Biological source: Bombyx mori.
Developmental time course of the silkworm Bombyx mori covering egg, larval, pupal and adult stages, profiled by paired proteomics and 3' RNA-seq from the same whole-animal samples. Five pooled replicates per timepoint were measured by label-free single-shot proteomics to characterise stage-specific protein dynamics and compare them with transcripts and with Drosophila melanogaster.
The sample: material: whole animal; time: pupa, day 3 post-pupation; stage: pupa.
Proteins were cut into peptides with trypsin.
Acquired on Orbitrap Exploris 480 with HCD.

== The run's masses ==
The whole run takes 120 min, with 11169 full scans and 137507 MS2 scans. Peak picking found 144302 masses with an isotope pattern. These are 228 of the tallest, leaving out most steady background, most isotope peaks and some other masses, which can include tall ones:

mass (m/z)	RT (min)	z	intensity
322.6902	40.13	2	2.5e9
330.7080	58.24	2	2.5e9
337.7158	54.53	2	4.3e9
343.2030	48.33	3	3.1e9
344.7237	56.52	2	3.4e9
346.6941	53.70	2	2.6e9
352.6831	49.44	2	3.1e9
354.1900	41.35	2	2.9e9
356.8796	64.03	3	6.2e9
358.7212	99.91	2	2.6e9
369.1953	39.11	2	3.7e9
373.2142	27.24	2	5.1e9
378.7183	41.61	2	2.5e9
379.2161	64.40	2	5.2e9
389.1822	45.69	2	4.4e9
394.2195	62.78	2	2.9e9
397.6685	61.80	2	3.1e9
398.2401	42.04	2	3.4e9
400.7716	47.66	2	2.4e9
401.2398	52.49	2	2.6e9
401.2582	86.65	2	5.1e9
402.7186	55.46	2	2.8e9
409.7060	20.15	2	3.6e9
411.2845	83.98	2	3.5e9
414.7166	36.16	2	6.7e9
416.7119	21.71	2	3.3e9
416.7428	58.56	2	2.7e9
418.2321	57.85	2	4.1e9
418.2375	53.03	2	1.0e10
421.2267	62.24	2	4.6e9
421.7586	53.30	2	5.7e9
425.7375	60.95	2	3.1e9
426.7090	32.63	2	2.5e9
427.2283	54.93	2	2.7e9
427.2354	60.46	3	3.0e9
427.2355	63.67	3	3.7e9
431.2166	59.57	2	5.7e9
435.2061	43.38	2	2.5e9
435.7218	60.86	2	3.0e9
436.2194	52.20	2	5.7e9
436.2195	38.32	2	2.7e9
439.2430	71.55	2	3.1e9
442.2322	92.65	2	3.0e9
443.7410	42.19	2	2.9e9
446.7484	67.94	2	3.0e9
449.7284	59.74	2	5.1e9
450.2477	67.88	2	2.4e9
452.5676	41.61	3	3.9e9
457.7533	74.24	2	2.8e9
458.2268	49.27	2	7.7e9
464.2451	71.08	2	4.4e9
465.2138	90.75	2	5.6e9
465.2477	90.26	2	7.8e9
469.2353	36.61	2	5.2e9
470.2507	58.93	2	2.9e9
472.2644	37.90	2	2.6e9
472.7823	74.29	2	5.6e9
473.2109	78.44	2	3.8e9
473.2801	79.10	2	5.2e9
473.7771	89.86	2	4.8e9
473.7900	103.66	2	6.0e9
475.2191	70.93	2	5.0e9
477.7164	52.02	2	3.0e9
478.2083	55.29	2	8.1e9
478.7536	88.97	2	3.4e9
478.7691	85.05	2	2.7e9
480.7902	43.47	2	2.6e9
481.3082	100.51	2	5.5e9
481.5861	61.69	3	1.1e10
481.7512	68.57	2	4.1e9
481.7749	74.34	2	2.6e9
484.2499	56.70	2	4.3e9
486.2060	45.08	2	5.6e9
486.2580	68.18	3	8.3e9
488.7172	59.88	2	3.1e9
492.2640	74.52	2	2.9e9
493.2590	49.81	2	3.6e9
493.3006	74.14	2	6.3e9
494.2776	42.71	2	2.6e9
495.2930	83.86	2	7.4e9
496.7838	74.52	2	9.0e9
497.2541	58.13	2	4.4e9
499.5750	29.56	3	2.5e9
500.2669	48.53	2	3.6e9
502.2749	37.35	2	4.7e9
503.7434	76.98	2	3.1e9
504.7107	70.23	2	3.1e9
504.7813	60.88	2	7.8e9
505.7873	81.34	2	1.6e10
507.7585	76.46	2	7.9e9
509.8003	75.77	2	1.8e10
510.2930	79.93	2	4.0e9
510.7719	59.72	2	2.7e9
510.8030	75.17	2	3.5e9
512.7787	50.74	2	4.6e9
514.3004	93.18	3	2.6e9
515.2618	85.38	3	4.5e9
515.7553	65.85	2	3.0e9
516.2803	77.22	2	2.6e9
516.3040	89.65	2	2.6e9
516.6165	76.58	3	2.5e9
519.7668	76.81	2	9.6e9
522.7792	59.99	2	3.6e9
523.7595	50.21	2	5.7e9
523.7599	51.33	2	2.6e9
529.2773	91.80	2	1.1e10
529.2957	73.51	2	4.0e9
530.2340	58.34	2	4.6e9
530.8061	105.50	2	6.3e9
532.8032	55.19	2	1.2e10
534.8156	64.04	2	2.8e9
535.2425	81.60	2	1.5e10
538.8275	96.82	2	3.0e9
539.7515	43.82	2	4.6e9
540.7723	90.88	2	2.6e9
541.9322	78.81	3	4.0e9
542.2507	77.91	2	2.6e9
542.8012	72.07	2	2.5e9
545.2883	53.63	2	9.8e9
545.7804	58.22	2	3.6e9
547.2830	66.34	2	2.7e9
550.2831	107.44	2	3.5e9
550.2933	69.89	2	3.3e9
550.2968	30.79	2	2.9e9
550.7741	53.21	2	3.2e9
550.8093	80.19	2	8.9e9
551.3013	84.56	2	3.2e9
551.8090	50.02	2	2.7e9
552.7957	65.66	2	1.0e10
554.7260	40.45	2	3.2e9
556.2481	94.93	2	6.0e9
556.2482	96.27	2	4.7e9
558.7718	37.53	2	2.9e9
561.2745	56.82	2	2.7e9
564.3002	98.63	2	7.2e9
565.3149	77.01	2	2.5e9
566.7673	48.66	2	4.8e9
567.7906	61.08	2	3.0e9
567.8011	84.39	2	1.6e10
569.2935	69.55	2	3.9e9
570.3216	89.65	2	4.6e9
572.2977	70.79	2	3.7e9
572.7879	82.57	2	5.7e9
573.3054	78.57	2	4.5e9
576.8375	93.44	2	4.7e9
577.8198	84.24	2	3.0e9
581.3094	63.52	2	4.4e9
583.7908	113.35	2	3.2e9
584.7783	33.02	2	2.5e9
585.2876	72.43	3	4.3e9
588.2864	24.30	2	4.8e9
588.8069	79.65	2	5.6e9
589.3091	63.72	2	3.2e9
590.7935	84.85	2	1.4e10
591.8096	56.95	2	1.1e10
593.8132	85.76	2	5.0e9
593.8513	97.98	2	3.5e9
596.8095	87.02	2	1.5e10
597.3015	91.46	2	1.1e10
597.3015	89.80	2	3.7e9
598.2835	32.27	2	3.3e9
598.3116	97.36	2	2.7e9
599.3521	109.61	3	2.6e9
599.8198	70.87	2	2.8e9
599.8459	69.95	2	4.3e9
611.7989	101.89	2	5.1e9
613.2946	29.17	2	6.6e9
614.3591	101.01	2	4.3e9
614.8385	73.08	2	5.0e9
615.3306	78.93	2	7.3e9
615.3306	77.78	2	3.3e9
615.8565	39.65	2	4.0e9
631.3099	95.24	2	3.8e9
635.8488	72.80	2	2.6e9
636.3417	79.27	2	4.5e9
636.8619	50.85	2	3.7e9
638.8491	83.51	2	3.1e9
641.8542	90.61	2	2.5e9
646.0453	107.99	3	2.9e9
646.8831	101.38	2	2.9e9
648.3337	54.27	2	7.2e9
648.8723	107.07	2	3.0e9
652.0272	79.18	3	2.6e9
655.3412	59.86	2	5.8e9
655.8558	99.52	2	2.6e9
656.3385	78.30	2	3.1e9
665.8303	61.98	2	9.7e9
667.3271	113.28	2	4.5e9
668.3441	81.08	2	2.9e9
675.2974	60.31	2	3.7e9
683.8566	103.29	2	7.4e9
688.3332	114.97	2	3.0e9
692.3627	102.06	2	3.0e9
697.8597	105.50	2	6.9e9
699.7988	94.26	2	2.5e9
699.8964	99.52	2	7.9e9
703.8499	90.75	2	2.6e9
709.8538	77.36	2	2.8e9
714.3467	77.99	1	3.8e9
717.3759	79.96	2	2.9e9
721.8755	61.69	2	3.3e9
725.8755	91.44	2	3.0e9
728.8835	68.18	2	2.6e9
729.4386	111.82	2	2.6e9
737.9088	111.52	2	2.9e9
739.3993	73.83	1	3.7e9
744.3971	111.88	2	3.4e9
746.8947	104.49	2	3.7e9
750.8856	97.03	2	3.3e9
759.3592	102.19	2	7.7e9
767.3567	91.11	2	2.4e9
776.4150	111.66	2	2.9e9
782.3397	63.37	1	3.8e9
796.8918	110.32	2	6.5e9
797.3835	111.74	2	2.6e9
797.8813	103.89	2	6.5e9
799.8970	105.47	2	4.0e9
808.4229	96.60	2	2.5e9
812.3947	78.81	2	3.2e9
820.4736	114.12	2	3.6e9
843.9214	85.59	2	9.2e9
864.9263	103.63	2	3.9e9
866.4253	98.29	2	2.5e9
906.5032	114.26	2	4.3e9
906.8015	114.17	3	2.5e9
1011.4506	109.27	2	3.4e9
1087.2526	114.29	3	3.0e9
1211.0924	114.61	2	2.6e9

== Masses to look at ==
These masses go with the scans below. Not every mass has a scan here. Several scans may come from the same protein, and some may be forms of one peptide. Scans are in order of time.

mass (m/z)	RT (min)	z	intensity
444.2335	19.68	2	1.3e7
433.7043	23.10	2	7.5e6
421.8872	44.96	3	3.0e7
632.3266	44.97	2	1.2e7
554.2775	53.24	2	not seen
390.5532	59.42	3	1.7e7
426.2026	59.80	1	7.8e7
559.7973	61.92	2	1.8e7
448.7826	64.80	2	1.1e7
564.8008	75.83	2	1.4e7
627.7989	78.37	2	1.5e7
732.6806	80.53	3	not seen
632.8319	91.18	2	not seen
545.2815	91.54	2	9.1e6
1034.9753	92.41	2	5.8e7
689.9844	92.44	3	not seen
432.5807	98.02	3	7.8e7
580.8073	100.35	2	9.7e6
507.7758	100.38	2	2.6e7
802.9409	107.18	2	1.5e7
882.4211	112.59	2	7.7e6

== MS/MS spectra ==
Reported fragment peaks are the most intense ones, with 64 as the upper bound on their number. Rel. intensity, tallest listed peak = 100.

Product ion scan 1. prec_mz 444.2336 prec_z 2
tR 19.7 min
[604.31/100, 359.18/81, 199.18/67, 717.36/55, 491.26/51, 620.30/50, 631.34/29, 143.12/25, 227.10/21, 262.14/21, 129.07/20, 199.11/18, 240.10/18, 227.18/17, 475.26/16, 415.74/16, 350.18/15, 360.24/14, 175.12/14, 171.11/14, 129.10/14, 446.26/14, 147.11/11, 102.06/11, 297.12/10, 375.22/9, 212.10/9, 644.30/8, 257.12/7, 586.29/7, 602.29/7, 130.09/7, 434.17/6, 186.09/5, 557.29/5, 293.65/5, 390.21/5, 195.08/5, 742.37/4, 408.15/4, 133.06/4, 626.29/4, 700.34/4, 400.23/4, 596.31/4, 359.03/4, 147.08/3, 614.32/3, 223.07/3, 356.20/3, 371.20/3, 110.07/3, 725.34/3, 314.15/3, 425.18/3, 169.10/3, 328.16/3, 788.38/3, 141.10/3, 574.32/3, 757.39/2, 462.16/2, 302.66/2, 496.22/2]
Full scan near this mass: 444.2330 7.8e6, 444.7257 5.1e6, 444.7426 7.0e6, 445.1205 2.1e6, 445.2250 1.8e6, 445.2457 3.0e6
Matched peaks: 175.12 y(1), 390.21 y(3), 491.26 y(4), 620.30 y(5), 359.18 y(6)++, 171.11 b(2), 602.29 y(5)-H2O, 350.18 y(6)-H2O++, 143.12 a(2), 102.06 Imm-E
Top hit: VAPETTNR
ID confidence: high
Protein: Chromo domain-containing protein (101740470, U3U9V0)

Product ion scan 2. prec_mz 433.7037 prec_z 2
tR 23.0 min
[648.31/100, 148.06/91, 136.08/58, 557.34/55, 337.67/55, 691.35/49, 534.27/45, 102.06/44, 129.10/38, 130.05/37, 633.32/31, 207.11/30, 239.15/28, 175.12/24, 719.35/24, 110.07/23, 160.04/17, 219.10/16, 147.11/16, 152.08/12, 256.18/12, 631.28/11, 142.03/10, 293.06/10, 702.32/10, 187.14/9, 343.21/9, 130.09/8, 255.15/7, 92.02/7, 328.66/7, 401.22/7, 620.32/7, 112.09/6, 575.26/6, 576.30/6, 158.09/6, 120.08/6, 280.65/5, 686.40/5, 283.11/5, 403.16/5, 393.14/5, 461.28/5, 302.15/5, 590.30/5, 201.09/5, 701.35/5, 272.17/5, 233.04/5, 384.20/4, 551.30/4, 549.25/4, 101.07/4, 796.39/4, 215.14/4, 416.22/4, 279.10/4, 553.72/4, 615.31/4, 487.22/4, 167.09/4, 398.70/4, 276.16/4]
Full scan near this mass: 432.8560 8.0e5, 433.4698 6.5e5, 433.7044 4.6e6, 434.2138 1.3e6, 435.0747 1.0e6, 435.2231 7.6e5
Matched peaks: 148.06 y(1), 219.10 y(2), 256.18 b(2), 534.27 b(4), 648.31 b(5), 719.35 b(6), 130.05 y(1)-H2O, 201.09 y(2)-H2O, 239.15 b(2)-NH3, 631.28 b(5)-NH3, 701.35 b(6)-H2O, 702.32 b(6)-NH3, 691.35 a(6), 279.10 int YD, 393.14 int YDN, 102.06 Imm-E, 112.09 Imm-R-NH3, 136.08 Imm-Y
Top hit: VRYDNAE
ID confidence: fairly high
Protein: Chromo domain-containing protein (101740470, U3U9V0)

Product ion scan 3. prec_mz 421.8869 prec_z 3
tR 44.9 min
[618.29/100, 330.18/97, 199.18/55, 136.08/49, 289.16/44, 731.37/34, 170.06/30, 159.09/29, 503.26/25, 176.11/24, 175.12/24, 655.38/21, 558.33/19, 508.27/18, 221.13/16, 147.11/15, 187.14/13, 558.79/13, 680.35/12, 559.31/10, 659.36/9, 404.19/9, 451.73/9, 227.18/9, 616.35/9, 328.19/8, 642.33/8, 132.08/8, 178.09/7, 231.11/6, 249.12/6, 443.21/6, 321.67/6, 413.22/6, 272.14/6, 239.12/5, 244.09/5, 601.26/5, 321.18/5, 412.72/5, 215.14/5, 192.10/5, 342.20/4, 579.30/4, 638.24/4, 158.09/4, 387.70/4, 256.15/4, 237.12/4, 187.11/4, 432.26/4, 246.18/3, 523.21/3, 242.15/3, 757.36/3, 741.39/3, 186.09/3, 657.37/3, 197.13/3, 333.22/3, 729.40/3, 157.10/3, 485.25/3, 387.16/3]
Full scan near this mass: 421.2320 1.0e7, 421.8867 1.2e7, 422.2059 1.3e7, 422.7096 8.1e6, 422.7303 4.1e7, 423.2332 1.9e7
Matched peaks: 175.12 y(1), 659.36 y(6), 330.18 y(6)++, 387.70 y(7)++, 451.73 y(8)++, 508.27 y(9)++, 558.79 y(10)++, 249.12 b(2), 158.09 y(1)-NH3, 642.33 y(6)-NH3, 321.18 y(6)-H2O++, 321.67 y(6)-NH3++, 757.36 y(7)-NH3, 443.21 y(8)-NH3++, 231.11 b(2)-H2O, 221.13 a(2), 485.25 int PSSGR
Top hit: FTLQDPSSGRR
ID confidence: high
Protein: Chromo domain-containing protein (101740470, U3U9V0)

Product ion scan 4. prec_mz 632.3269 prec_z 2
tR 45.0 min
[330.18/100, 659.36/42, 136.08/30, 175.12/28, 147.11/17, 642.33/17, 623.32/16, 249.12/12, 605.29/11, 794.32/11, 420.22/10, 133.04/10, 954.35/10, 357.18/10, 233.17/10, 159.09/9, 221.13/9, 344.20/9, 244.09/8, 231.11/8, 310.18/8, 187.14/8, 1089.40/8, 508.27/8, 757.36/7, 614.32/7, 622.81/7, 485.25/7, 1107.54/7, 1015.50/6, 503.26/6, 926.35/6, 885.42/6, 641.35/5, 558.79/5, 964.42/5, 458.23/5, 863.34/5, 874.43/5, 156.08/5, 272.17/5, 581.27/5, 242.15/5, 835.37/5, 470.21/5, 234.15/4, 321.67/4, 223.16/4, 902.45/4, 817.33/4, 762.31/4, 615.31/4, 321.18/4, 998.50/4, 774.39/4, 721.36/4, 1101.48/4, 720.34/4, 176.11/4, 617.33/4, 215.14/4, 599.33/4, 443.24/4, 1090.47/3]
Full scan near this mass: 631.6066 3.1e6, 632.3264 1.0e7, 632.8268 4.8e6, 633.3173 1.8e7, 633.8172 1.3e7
The same neutral mass as scan 3, in a different charge state and at about the same time. Shared peaks include that scan's b(2), y(1), y(6), y(6)++, y(9)++ and y(10)++.
Matched peaks: 175.12 y(1), 659.36 y(6), 330.18 y(6)++, 774.39 y(7), 902.45 y(8), 508.27 y(9)++, 558.79 y(10)++, 249.12 b(2), 605.29 b(5), 641.35 y(6)-H2O, 642.33 y(6)-NH3, 321.18 y(6)-H2O++, 321.67 y(6)-NH3++, 757.36 y(7)-NH3, 885.42 y(8)-NH3, 998.50 y(9)-NH3, 231.11 b(2)-H2O, 344.20 b(3)-H2O, 221.13 a(2), 623.32 parent-H2O++, 187.14 int TL-CO, 215.14 int TL, 242.15 int LQ, 244.09 int QD, 357.18 int LQD, 485.25 int PSSGR
Top hit: FTLQDPSSGRR
ID confidence: high
Protein: Chromo domain-containing protein (101740470, U3U9V0)

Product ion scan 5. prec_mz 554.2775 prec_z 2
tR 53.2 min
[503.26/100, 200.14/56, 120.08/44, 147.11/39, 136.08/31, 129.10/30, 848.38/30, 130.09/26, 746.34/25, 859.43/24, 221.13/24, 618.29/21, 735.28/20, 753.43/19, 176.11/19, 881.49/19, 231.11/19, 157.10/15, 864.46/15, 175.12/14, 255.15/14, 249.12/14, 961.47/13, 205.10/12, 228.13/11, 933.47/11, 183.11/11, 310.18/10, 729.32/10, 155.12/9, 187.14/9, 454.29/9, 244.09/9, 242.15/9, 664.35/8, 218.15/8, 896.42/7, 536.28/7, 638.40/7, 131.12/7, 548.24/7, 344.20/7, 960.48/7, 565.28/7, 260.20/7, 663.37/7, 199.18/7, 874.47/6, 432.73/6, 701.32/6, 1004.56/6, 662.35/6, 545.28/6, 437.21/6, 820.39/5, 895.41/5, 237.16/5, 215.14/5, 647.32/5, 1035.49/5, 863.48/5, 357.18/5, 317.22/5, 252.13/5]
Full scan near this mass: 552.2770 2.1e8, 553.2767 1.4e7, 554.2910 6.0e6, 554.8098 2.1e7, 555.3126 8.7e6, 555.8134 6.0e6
Against scan 3, this peptide measures about 156.10 Da lighter. The peaks in common include scan 3's b(2) and y(1). Moved by the same mass, divided by the ion's charge: that scan's y(6) to 503.26 (y(5) here), y(6)++ to 252.13 (y(5)++ here).
Matched peaks: 175.12 y(1), 503.26 y(5), 252.13 y(5)++, 618.29 y(6), 746.34 y(7), 859.43 y(8), 960.48 y(9), 249.12 b(2), 729.32 y(7)-NH3, 231.11 b(2)-H2O, 344.20 b(3)-H2O, 221.13 a(2), 545.28 parent-H2O++, 357.18 int LQD, 120.08 Imm-F
Top hit: FTLQDPSSGR
ID confidence: high
Protein: Chromo domain-containing protein (101740470, U3U9V0)
Probably co-isolated: NLQDALHVAK (2+), giving 147.11 y(1), 218.15 y(2), 228.13 b(2), 317.22 y(3), 638.40 y(6), 753.43 y(7), 881.49 y(8)

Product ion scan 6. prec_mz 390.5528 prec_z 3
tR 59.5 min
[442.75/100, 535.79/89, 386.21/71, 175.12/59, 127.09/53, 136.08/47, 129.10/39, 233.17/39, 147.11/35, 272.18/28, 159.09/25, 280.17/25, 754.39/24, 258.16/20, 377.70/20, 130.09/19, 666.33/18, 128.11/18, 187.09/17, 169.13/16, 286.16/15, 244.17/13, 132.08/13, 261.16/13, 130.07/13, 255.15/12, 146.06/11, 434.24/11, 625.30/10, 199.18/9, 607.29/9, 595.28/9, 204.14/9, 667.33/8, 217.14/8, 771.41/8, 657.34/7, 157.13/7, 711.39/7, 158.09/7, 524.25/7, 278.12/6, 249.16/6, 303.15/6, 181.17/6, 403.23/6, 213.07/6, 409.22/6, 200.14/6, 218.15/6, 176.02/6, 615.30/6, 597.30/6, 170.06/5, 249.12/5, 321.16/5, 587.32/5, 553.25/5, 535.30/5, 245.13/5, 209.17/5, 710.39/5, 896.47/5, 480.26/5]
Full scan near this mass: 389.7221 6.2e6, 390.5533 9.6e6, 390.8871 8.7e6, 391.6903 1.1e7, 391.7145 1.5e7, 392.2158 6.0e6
Matched peaks: 175.12 y(1), 403.23 y(3), 280.17 y(4)++, 771.41 y(6), 386.21 y(6)++, 442.75 y(7)++, 535.79 y(8)++, 286.16 b(2), 158.09 y(1)-NH3, 657.34 y(5)-NH3, 754.39 y(6)-NH3, 377.70 y(6)-NH3++, 434.24 y(7)-NH3++, 258.16 a(2), 597.30 int PDRVE, 159.09 Imm-W
Top hit: VWLPDRVER
ID confidence: high
Protein: GPR158/179 extracellular domain-containing protein (A0A8R2R9T7)

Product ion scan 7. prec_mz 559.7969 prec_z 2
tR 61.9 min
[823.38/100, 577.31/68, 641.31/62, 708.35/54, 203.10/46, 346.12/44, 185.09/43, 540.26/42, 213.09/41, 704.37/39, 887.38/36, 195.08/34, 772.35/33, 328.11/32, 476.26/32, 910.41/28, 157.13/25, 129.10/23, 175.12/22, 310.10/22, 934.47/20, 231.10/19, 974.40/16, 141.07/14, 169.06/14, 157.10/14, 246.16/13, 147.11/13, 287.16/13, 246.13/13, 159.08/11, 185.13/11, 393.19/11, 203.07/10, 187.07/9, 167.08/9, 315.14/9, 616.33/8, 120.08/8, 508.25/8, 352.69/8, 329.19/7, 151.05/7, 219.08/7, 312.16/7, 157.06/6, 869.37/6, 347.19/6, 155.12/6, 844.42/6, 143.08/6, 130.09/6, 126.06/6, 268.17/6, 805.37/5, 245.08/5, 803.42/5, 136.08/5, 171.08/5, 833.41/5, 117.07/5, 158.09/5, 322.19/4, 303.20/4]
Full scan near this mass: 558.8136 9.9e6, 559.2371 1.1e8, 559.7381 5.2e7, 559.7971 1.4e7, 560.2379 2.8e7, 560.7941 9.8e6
Matched peaks: 175.12 y(1), 322.19 y(2), 508.25 y(4), 704.37 y(6), 352.69 y(6)++, 833.41 y(7), 934.47 y(8), 185.13 b(2), 158.09 y(1)-NH3, 268.17 b(3)-H2O, 157.13 a(2), 120.08 Imm-F
Top hit: AITEPVGEFR
ID confidence: fairly high
Protein: Glycosyltransferase family 92 protein (A0A8R2CA11)

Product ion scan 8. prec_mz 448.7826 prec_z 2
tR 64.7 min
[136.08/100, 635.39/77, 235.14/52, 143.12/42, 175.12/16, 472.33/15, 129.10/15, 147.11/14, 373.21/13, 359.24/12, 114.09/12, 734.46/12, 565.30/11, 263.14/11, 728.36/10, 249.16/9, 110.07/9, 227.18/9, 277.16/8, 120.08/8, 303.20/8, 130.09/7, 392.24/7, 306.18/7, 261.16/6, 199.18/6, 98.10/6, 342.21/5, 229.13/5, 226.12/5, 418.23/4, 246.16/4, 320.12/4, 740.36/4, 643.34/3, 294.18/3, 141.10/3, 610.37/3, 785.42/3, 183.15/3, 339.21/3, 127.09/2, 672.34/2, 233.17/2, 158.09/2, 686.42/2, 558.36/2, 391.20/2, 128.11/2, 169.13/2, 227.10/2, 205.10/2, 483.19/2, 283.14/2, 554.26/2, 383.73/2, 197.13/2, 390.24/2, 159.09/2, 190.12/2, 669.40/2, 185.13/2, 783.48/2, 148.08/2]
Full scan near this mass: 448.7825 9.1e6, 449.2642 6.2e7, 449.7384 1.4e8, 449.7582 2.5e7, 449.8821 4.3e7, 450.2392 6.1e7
Matched peaks: 147.11 y(1), 261.16 y(2), 558.36 y(5), 686.42 y(6), 783.48 y(7), 392.24 y(7)++, 339.21 b(3), 129.10 y(1)-H2O, 130.09 y(1)-NH3, 669.40 y(6)-NH3, 383.73 y(7)-NH3++, 183.15 a(2)
Top hit: LPQLLANK
ID confidence: fairly high
Protein: Vacuolar protein sorting-associated protein 33A (A0A8R2M2E9)
Probably co-isolated: YVYIIAR (2+), giving 175.12 y(1), 246.16 y(2), 263.14 b(2), 359.24 y(3), 472.33 y(4), 635.39 y(5), 734.46 y(6)

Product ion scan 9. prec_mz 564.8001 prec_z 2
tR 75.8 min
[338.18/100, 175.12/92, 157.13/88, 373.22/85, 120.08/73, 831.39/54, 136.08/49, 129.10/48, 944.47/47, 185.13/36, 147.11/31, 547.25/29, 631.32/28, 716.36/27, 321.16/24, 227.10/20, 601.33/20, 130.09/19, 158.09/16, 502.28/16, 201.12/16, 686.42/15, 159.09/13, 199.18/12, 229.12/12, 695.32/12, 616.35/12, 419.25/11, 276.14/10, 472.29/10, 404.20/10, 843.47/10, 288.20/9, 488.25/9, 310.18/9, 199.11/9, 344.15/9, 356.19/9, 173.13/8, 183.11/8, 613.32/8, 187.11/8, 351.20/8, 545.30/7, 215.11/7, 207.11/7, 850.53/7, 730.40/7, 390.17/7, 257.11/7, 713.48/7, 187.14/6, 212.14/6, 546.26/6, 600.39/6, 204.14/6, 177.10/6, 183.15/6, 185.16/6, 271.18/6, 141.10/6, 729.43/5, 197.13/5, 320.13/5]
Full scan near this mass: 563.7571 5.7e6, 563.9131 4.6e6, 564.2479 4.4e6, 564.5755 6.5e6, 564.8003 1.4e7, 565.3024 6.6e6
Matched peaks: 175.12 y(1), 373.22 y(3), 488.25 y(4), 601.33 y(5), 716.36 y(6), 831.39 y(7), 944.47 y(8), 185.13 b(2), 158.09 y(1)-NH3, 356.19 y(3)-NH3, 157.13 a(2), 344.15 int IDD
Top hit: AIIDDLDPTR
ID confidence: high
Protein: Glycosyltransferase family 92 protein (A0A8R2CA11)

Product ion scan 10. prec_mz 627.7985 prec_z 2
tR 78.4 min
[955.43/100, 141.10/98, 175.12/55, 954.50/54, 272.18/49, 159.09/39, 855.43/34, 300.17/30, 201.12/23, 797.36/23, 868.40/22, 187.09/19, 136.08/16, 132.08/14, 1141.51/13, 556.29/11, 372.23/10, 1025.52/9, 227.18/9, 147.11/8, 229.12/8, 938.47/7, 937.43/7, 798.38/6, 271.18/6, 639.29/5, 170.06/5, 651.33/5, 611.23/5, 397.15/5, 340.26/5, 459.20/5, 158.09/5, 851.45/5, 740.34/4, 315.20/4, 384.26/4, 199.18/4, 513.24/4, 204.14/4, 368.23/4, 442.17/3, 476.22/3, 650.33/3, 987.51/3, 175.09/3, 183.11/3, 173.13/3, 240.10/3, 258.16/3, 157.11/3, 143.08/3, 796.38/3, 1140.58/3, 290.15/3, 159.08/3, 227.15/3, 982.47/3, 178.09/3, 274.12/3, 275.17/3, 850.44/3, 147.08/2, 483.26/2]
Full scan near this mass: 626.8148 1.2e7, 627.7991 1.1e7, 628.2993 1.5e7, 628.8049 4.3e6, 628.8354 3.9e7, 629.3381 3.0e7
Matched peaks: 175.12 y(1), 290.15 y(2), 476.22 y(3), 639.29 y(4), 740.34 y(5), 797.36 y(6), 868.40 y(7), 955.43 y(8), 1141.51 y(9), 300.17 b(2), 157.11 y(1)-H2O, 158.09 y(1)-NH3, 459.20 y(3)-NH3, 272.18 a(2), 159.08 int SA, 274.12 int WS, 136.08 Imm-Y, 159.09 Imm-W
Top hit: IWSAGTYWDR
ID confidence: high
Protein: GPR158/179 extracellular domain-containing protein (A0A8R2R9T7)

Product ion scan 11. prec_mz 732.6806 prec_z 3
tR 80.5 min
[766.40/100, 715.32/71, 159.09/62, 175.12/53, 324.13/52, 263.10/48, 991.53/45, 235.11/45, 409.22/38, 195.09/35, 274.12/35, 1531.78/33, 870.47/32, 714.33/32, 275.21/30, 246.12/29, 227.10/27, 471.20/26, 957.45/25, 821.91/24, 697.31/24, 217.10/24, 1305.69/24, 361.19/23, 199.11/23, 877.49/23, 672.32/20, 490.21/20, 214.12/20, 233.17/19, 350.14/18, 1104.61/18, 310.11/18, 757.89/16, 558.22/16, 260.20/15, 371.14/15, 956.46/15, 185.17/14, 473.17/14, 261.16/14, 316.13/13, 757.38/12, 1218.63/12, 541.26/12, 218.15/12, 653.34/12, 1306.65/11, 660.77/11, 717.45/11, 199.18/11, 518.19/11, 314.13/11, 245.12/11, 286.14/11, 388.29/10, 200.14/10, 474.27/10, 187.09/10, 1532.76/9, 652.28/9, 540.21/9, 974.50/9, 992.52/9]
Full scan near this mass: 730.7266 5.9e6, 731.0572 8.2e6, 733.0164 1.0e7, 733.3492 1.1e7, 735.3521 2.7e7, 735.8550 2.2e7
Matched peaks: 275.21 y(2), 388.29 y(3), 717.45 y(6), 877.49 y(7), 991.53 y(8), 1104.61 y(9), 1218.63 y(10), 1305.69 y(11), 653.34 y(11)++, 1531.78 y(13), 766.40 y(13)++, 263.10 b(2), 350.14 b(3), 974.50 y(8)-NH3, 757.38 y(13)-H2O++, 757.89 y(13)-NH3++, 821.91 y(14)-H2O++, 518.19 b(4)-H2O, 235.11 a(2), 314.13 int PES, 541.26 int PESNL, 159.09 Imm-W
Top hit: FDSWEPESNLNC[Carbamidomethyl]SELIKK
ID confidence: high
Protein: Chromo domain-containing protein (101740470, U3U9V0)

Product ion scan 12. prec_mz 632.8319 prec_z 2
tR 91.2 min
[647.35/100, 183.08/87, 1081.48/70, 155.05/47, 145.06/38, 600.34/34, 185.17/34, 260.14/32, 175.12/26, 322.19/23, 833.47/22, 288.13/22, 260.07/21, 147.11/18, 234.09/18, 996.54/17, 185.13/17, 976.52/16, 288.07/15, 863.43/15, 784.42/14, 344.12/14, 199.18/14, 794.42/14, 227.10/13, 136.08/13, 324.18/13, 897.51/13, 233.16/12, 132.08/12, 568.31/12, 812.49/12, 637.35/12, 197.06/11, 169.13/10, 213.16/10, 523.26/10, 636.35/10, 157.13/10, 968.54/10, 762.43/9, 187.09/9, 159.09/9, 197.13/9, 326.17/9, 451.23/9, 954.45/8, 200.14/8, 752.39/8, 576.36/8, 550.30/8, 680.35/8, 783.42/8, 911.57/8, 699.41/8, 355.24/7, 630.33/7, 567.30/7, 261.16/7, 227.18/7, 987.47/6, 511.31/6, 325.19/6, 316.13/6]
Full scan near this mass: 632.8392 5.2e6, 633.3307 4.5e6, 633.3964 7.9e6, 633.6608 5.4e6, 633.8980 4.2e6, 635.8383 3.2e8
Matched peaks: no ion series assigned
Top hit: unidentified

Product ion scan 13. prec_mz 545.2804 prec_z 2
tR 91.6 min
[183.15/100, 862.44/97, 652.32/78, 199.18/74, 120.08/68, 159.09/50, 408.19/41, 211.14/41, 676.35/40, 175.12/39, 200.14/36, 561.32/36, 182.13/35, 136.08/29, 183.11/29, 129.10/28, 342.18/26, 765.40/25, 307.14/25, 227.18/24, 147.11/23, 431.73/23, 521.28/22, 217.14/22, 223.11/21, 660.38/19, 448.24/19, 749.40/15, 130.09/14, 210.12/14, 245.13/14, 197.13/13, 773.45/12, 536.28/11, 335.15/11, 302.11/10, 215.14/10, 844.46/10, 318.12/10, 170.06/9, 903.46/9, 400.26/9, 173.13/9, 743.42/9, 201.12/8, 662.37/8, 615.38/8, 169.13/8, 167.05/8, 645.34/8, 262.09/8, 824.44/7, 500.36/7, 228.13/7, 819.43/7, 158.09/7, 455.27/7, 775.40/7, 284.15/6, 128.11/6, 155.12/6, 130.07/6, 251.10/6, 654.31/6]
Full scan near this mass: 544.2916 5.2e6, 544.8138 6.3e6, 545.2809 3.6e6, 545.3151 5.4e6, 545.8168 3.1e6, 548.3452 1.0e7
Matched peaks: 175.12 y(1), 335.15 y(2), 448.24 y(3), 561.32 y(4), 676.35 y(5), 228.13 b(2), 158.09 y(1)-NH3, 318.12 y(2)-NH3, 210.12 b(2)-H2O, 200.14 a(2), 536.28 parent-H2O++, 159.09 Imm-W
Top hit: QVWDLLC[Carbamidomethyl]R
ID confidence: high
Protein: Vacuolar protein sorting-associated protein 33A (A0A8R2M2E9)

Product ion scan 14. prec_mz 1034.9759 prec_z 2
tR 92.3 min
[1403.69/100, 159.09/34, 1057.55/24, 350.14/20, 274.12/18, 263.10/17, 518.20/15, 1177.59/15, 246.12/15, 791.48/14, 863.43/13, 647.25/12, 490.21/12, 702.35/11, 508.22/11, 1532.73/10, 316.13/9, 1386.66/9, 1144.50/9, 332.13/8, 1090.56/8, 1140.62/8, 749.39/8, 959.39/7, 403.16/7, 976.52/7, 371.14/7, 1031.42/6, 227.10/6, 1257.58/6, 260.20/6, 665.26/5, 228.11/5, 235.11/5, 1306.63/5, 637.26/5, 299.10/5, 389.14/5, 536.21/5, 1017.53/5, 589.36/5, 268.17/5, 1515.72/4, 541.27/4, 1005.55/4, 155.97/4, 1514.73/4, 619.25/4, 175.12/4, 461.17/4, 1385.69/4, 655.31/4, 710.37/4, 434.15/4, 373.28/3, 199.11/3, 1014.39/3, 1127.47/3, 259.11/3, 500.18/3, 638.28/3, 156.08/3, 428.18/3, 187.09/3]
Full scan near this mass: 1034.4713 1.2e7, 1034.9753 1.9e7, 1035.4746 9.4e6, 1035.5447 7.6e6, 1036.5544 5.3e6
Matched peaks: 260.20 y(2), 373.28 y(3), 589.36 y(5), 749.39 y(6), 863.43 y(7), 976.52 y(8), 1090.56 y(9), 1177.59 y(10), 1306.63 y(11), 1403.69 y(12), 702.35 y(12)++, 1532.73 y(13), 263.10 b(2), 350.14 b(3), 536.21 b(4), 665.26 b(5), 1385.69 y(12)-H2O, 1386.66 y(12)-NH3, 1514.73 y(13)-H2O, 1515.72 y(13)-NH3, 332.13 b(3)-H2O, 647.25 b(5)-H2O, 235.11 a(2), 508.22 a(4), 637.26 a(5), 199.11 int EP-CO, 227.10 int EP, 246.12 int SW-CO, 274.12 int SW, 316.13 int WE, 371.14 int DSW-H2O, 389.14 int DSW, 403.16 int SWE, 428.18 int PESN, 541.27 int PESNL, 655.31 int PESNLN, 159.09 Imm-W
Top hit: FDSWEPESNLNC[Carbamidomethyl]SELIK selected as M+1
ID confidence: high
Protein: Chromo domain-containing protein (101740470, U3U9V0)

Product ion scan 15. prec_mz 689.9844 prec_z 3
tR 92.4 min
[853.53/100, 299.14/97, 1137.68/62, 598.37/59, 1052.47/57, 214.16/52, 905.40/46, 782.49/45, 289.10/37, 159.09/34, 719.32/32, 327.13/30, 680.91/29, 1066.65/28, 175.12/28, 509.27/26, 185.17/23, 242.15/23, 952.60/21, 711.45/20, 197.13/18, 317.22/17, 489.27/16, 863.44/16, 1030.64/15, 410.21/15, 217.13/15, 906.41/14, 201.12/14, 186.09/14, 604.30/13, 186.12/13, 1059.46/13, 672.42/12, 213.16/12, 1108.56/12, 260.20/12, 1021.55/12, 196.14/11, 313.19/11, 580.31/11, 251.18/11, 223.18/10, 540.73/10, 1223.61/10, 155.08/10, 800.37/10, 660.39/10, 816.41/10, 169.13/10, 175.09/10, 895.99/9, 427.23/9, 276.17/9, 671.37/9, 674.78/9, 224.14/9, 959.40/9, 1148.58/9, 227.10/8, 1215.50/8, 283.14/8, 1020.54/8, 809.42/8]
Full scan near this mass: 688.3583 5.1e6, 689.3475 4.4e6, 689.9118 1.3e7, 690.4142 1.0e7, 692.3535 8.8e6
Matched peaks: 260.20 y(2), 863.44 y(7), 159.09 Imm-W
Top hit: FDSWEPESNLNC[Carbamidomethyl]SELIK
ID confidence: low
Protein: Chromo domain-containing protein (101740470, U3U9V0), if the peptide is right

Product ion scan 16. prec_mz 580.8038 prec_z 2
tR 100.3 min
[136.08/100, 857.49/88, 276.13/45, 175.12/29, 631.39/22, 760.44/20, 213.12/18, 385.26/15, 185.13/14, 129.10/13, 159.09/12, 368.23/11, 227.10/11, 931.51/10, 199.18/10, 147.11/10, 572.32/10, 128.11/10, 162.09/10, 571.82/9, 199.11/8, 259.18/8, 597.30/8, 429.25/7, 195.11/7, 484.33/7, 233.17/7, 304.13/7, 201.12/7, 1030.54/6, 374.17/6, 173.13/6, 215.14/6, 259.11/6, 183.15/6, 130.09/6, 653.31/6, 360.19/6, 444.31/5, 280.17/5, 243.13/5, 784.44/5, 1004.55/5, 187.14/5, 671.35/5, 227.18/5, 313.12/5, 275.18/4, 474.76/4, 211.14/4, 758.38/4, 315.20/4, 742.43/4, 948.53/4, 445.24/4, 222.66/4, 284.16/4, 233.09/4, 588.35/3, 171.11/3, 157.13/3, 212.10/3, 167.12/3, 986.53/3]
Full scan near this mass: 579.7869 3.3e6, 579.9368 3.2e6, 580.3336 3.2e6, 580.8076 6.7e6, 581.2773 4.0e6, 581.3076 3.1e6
Matched peaks: no ion series assigned
Top hit: no confident match

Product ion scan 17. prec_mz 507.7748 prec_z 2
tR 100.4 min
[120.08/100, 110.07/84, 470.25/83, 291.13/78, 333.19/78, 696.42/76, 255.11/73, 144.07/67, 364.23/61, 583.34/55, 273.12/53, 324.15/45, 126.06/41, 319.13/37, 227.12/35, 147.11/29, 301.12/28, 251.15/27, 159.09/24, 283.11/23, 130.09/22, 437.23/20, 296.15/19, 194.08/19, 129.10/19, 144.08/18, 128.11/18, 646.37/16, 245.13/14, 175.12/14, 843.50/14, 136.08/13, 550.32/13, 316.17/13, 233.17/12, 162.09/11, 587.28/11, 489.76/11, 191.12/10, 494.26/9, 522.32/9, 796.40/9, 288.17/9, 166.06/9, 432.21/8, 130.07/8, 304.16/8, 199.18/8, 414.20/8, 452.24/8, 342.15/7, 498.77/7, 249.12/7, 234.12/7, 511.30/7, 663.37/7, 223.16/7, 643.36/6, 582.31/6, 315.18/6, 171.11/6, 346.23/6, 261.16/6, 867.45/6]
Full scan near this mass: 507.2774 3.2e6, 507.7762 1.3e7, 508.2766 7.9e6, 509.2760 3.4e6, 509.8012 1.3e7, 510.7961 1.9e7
Matched peaks: 147.11 y(1), 333.19 y(2), 470.25 y(3), 583.34 y(4), 696.42 y(5), 843.50 y(6), 319.13 b(2), 432.21 b(3), 129.10 y(1)-H2O, 130.09 y(1)-NH3, 315.18 y(2)-H2O, 316.17 y(2)-NH3, 452.24 y(3)-H2O, 301.12 b(2)-H2O, 414.20 b(3)-H2O, 144.07 a(1), 291.13 a(2), 498.77 parent-H2O++, 223.16 int IH-CO, 233.17 int FL-CO, 251.15 int IH, 261.16 int FL, 296.15 int HW-CO, 324.15 int HW, 364.23 int LIH, 437.23 int IHW, 511.30 int FLIH, 550.32 int LIHW, 110.07 Imm-H, 120.08 Imm-F, 159.09 Imm-W
Top hit: [Acetyl]-EFLIHWK
ID confidence: fairly high
Protein: Chromo domain-containing protein (101740470, U3U9V0)

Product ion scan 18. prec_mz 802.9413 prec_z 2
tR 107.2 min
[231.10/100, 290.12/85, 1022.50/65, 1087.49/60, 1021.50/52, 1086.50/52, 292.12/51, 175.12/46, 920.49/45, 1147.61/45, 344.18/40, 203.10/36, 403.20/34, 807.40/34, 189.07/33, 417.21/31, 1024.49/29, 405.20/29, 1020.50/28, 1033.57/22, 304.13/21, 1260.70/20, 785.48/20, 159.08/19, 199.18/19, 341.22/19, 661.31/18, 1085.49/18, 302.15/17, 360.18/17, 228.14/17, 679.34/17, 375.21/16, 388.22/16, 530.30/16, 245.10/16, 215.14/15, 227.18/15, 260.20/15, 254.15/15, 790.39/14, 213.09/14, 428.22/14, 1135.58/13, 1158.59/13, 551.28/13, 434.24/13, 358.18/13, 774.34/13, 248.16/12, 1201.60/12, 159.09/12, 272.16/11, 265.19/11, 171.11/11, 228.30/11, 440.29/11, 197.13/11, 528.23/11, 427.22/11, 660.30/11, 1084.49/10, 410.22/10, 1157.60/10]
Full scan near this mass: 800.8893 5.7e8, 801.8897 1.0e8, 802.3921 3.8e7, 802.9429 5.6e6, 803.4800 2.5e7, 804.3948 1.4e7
Matched peaks: 388.22 y(4), 551.28 y(5), 679.34 y(6), 807.40 y(7), 920.49 y(8), 1033.57 y(9), 1147.61 y(10), 1260.70 y(11), 231.10 b(2), 344.18 b(3), 213.09 b(2)-H2O, 203.10 a(2), 341.22 int LLN
Top hit: TELLNLLQQYSGPK selected as M+1
ID confidence: high
Protein: Vacuolar protein sorting-associated protein 33A (A0A8R2M2E9)

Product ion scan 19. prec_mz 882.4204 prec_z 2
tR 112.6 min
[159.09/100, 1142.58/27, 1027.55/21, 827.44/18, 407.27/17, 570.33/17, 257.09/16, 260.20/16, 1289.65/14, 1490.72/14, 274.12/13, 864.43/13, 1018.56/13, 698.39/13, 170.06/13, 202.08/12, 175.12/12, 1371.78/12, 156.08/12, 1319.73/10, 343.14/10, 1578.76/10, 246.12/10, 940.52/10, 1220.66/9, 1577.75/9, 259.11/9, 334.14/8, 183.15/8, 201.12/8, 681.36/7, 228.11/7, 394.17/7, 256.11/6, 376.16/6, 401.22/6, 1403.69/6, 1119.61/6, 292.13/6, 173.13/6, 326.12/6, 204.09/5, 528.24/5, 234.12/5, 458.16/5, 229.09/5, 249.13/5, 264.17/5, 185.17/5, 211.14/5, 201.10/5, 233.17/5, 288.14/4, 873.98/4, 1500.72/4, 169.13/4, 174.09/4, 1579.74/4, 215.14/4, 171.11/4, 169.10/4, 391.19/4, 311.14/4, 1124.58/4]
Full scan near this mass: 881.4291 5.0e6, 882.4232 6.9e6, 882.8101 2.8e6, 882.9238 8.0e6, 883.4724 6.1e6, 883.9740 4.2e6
Matched peaks: 260.20 y(2), 407.27 y(3), 570.33 y(4), 698.39 y(5), 827.44 y(6), 940.52 y(7), 1027.55 y(8), 1142.58 y(9), 1289.65 y(10), 1403.69 y(11), 1490.72 y(12), 1577.75 y(13), 274.12 b(2), 681.36 y(5)-NH3, 1124.58 y(9)-H2O, 256.11 b(2)-H2O, 343.14 b(3)-H2O, 458.16 b(4)-NH3, 246.12 a(2), 173.13 int SL-CO, 201.12 int SL, 202.08 int SN, 292.13 int QY, 311.14 int YF, 159.09 Imm-W, 1578.76 y(13) M+1
Top hit: WSSNFDSLEQYFLK
ID confidence: high
Protein: GPR158/179 extracellular domain-containing protein (A0A8R2R9T7)

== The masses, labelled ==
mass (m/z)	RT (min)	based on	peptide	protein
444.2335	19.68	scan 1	VAPETTNR	Chromo domain-containing protein (U3U9V0)
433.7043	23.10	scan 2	VRYDNAE	Chromo domain-containing protein (U3U9V0)
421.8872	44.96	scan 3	FTLQDPSSGRR	Chromo domain-containing protein (U3U9V0)
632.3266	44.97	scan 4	FTLQDPSSGRR	Chromo domain-containing protein (U3U9V0)
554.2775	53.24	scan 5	FTLQDPSSGR	Chromo domain-containing protein (U3U9V0)
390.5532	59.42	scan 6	VWLPDRVER	GPR158/179 extracellular domain-containing protein (A0A8R2R9T7)
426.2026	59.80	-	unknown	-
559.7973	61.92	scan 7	AITEPVGEFR	Glycosyltransferase family 92 protein (A0A8R2CA11)
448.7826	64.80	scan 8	LPQLLANK	Vacuolar protein sorting-associated protein 33A (A0A8R2M2E9)
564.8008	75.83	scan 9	AIIDDLDPTR	Glycosyltransferase family 92 protein (A0A8R2CA11)
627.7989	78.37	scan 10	IWSAGTYWDR	GPR158/179 extracellular domain-containing protein (A0A8R2R9T7)
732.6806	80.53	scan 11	FDSWEPESNLNC[Carbamidomethyl]SELIKK	Chromo domain-containing protein (U3U9V0)
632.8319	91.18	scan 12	unknown	-
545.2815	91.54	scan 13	QVWDLLC[Carbamidomethyl]R	Vacuolar protein sorting-associated protein 33A (A0A8R2M2E9)
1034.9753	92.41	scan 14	FDSWEPESNLNC[Carbamidomethyl]SELIK selected as M+1	Chromo domain-containing protein (U3U9V0)
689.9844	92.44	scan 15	FDSWEPESNLNC[Carbamidomethyl]SELIK (only a guess)	Chromo domain-containing protein (U3U9V0), if the peptide is right
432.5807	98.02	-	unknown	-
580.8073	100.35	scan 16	unknown	-
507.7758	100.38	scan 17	[Acetyl]-EFLIHWK	Chromo domain-containing protein (U3U9V0)
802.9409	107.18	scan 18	TELLNLLQQYSGPK selected as M+1	Vacuolar protein sorting-associated protein 33A (A0A8R2M2E9)
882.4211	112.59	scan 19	WSSNFDSLEQYFLK	GPR158/179 extracellular domain-containing protein (A0A8R2R9T7)

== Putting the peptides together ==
- Scans 1, 2, 3, 4, 5, 11, 14 and 17: 7 peptides of Chromo domain-containing protein (101740470, U3U9V0). These scans cover residues 194-200, 206-223, 241-259 and 270-276 of its 276 residues. Scan 15 may belong here too.
- Scans 6, 10 and 19: 3 peptides of GPR158/179 extracellular domain-containing protein (A0A8R2R9T7). These scans cover residues 218-226, 537-546 and 597-610 of its 800 residues.
- Scans 7 and 9: 2 peptides of Glycosyltransferase family 92 protein (A0A8R2CA11). These scans cover residues 155-164 and 346-355 of its 496 residues.
- Scans 8, 13 and 18: 3 peptides of Vacuolar protein sorting-associated protein 33A (A0A8R2M2E9). These scans cover residues 26-39, 206-213 and 347-354 of its 608 residues.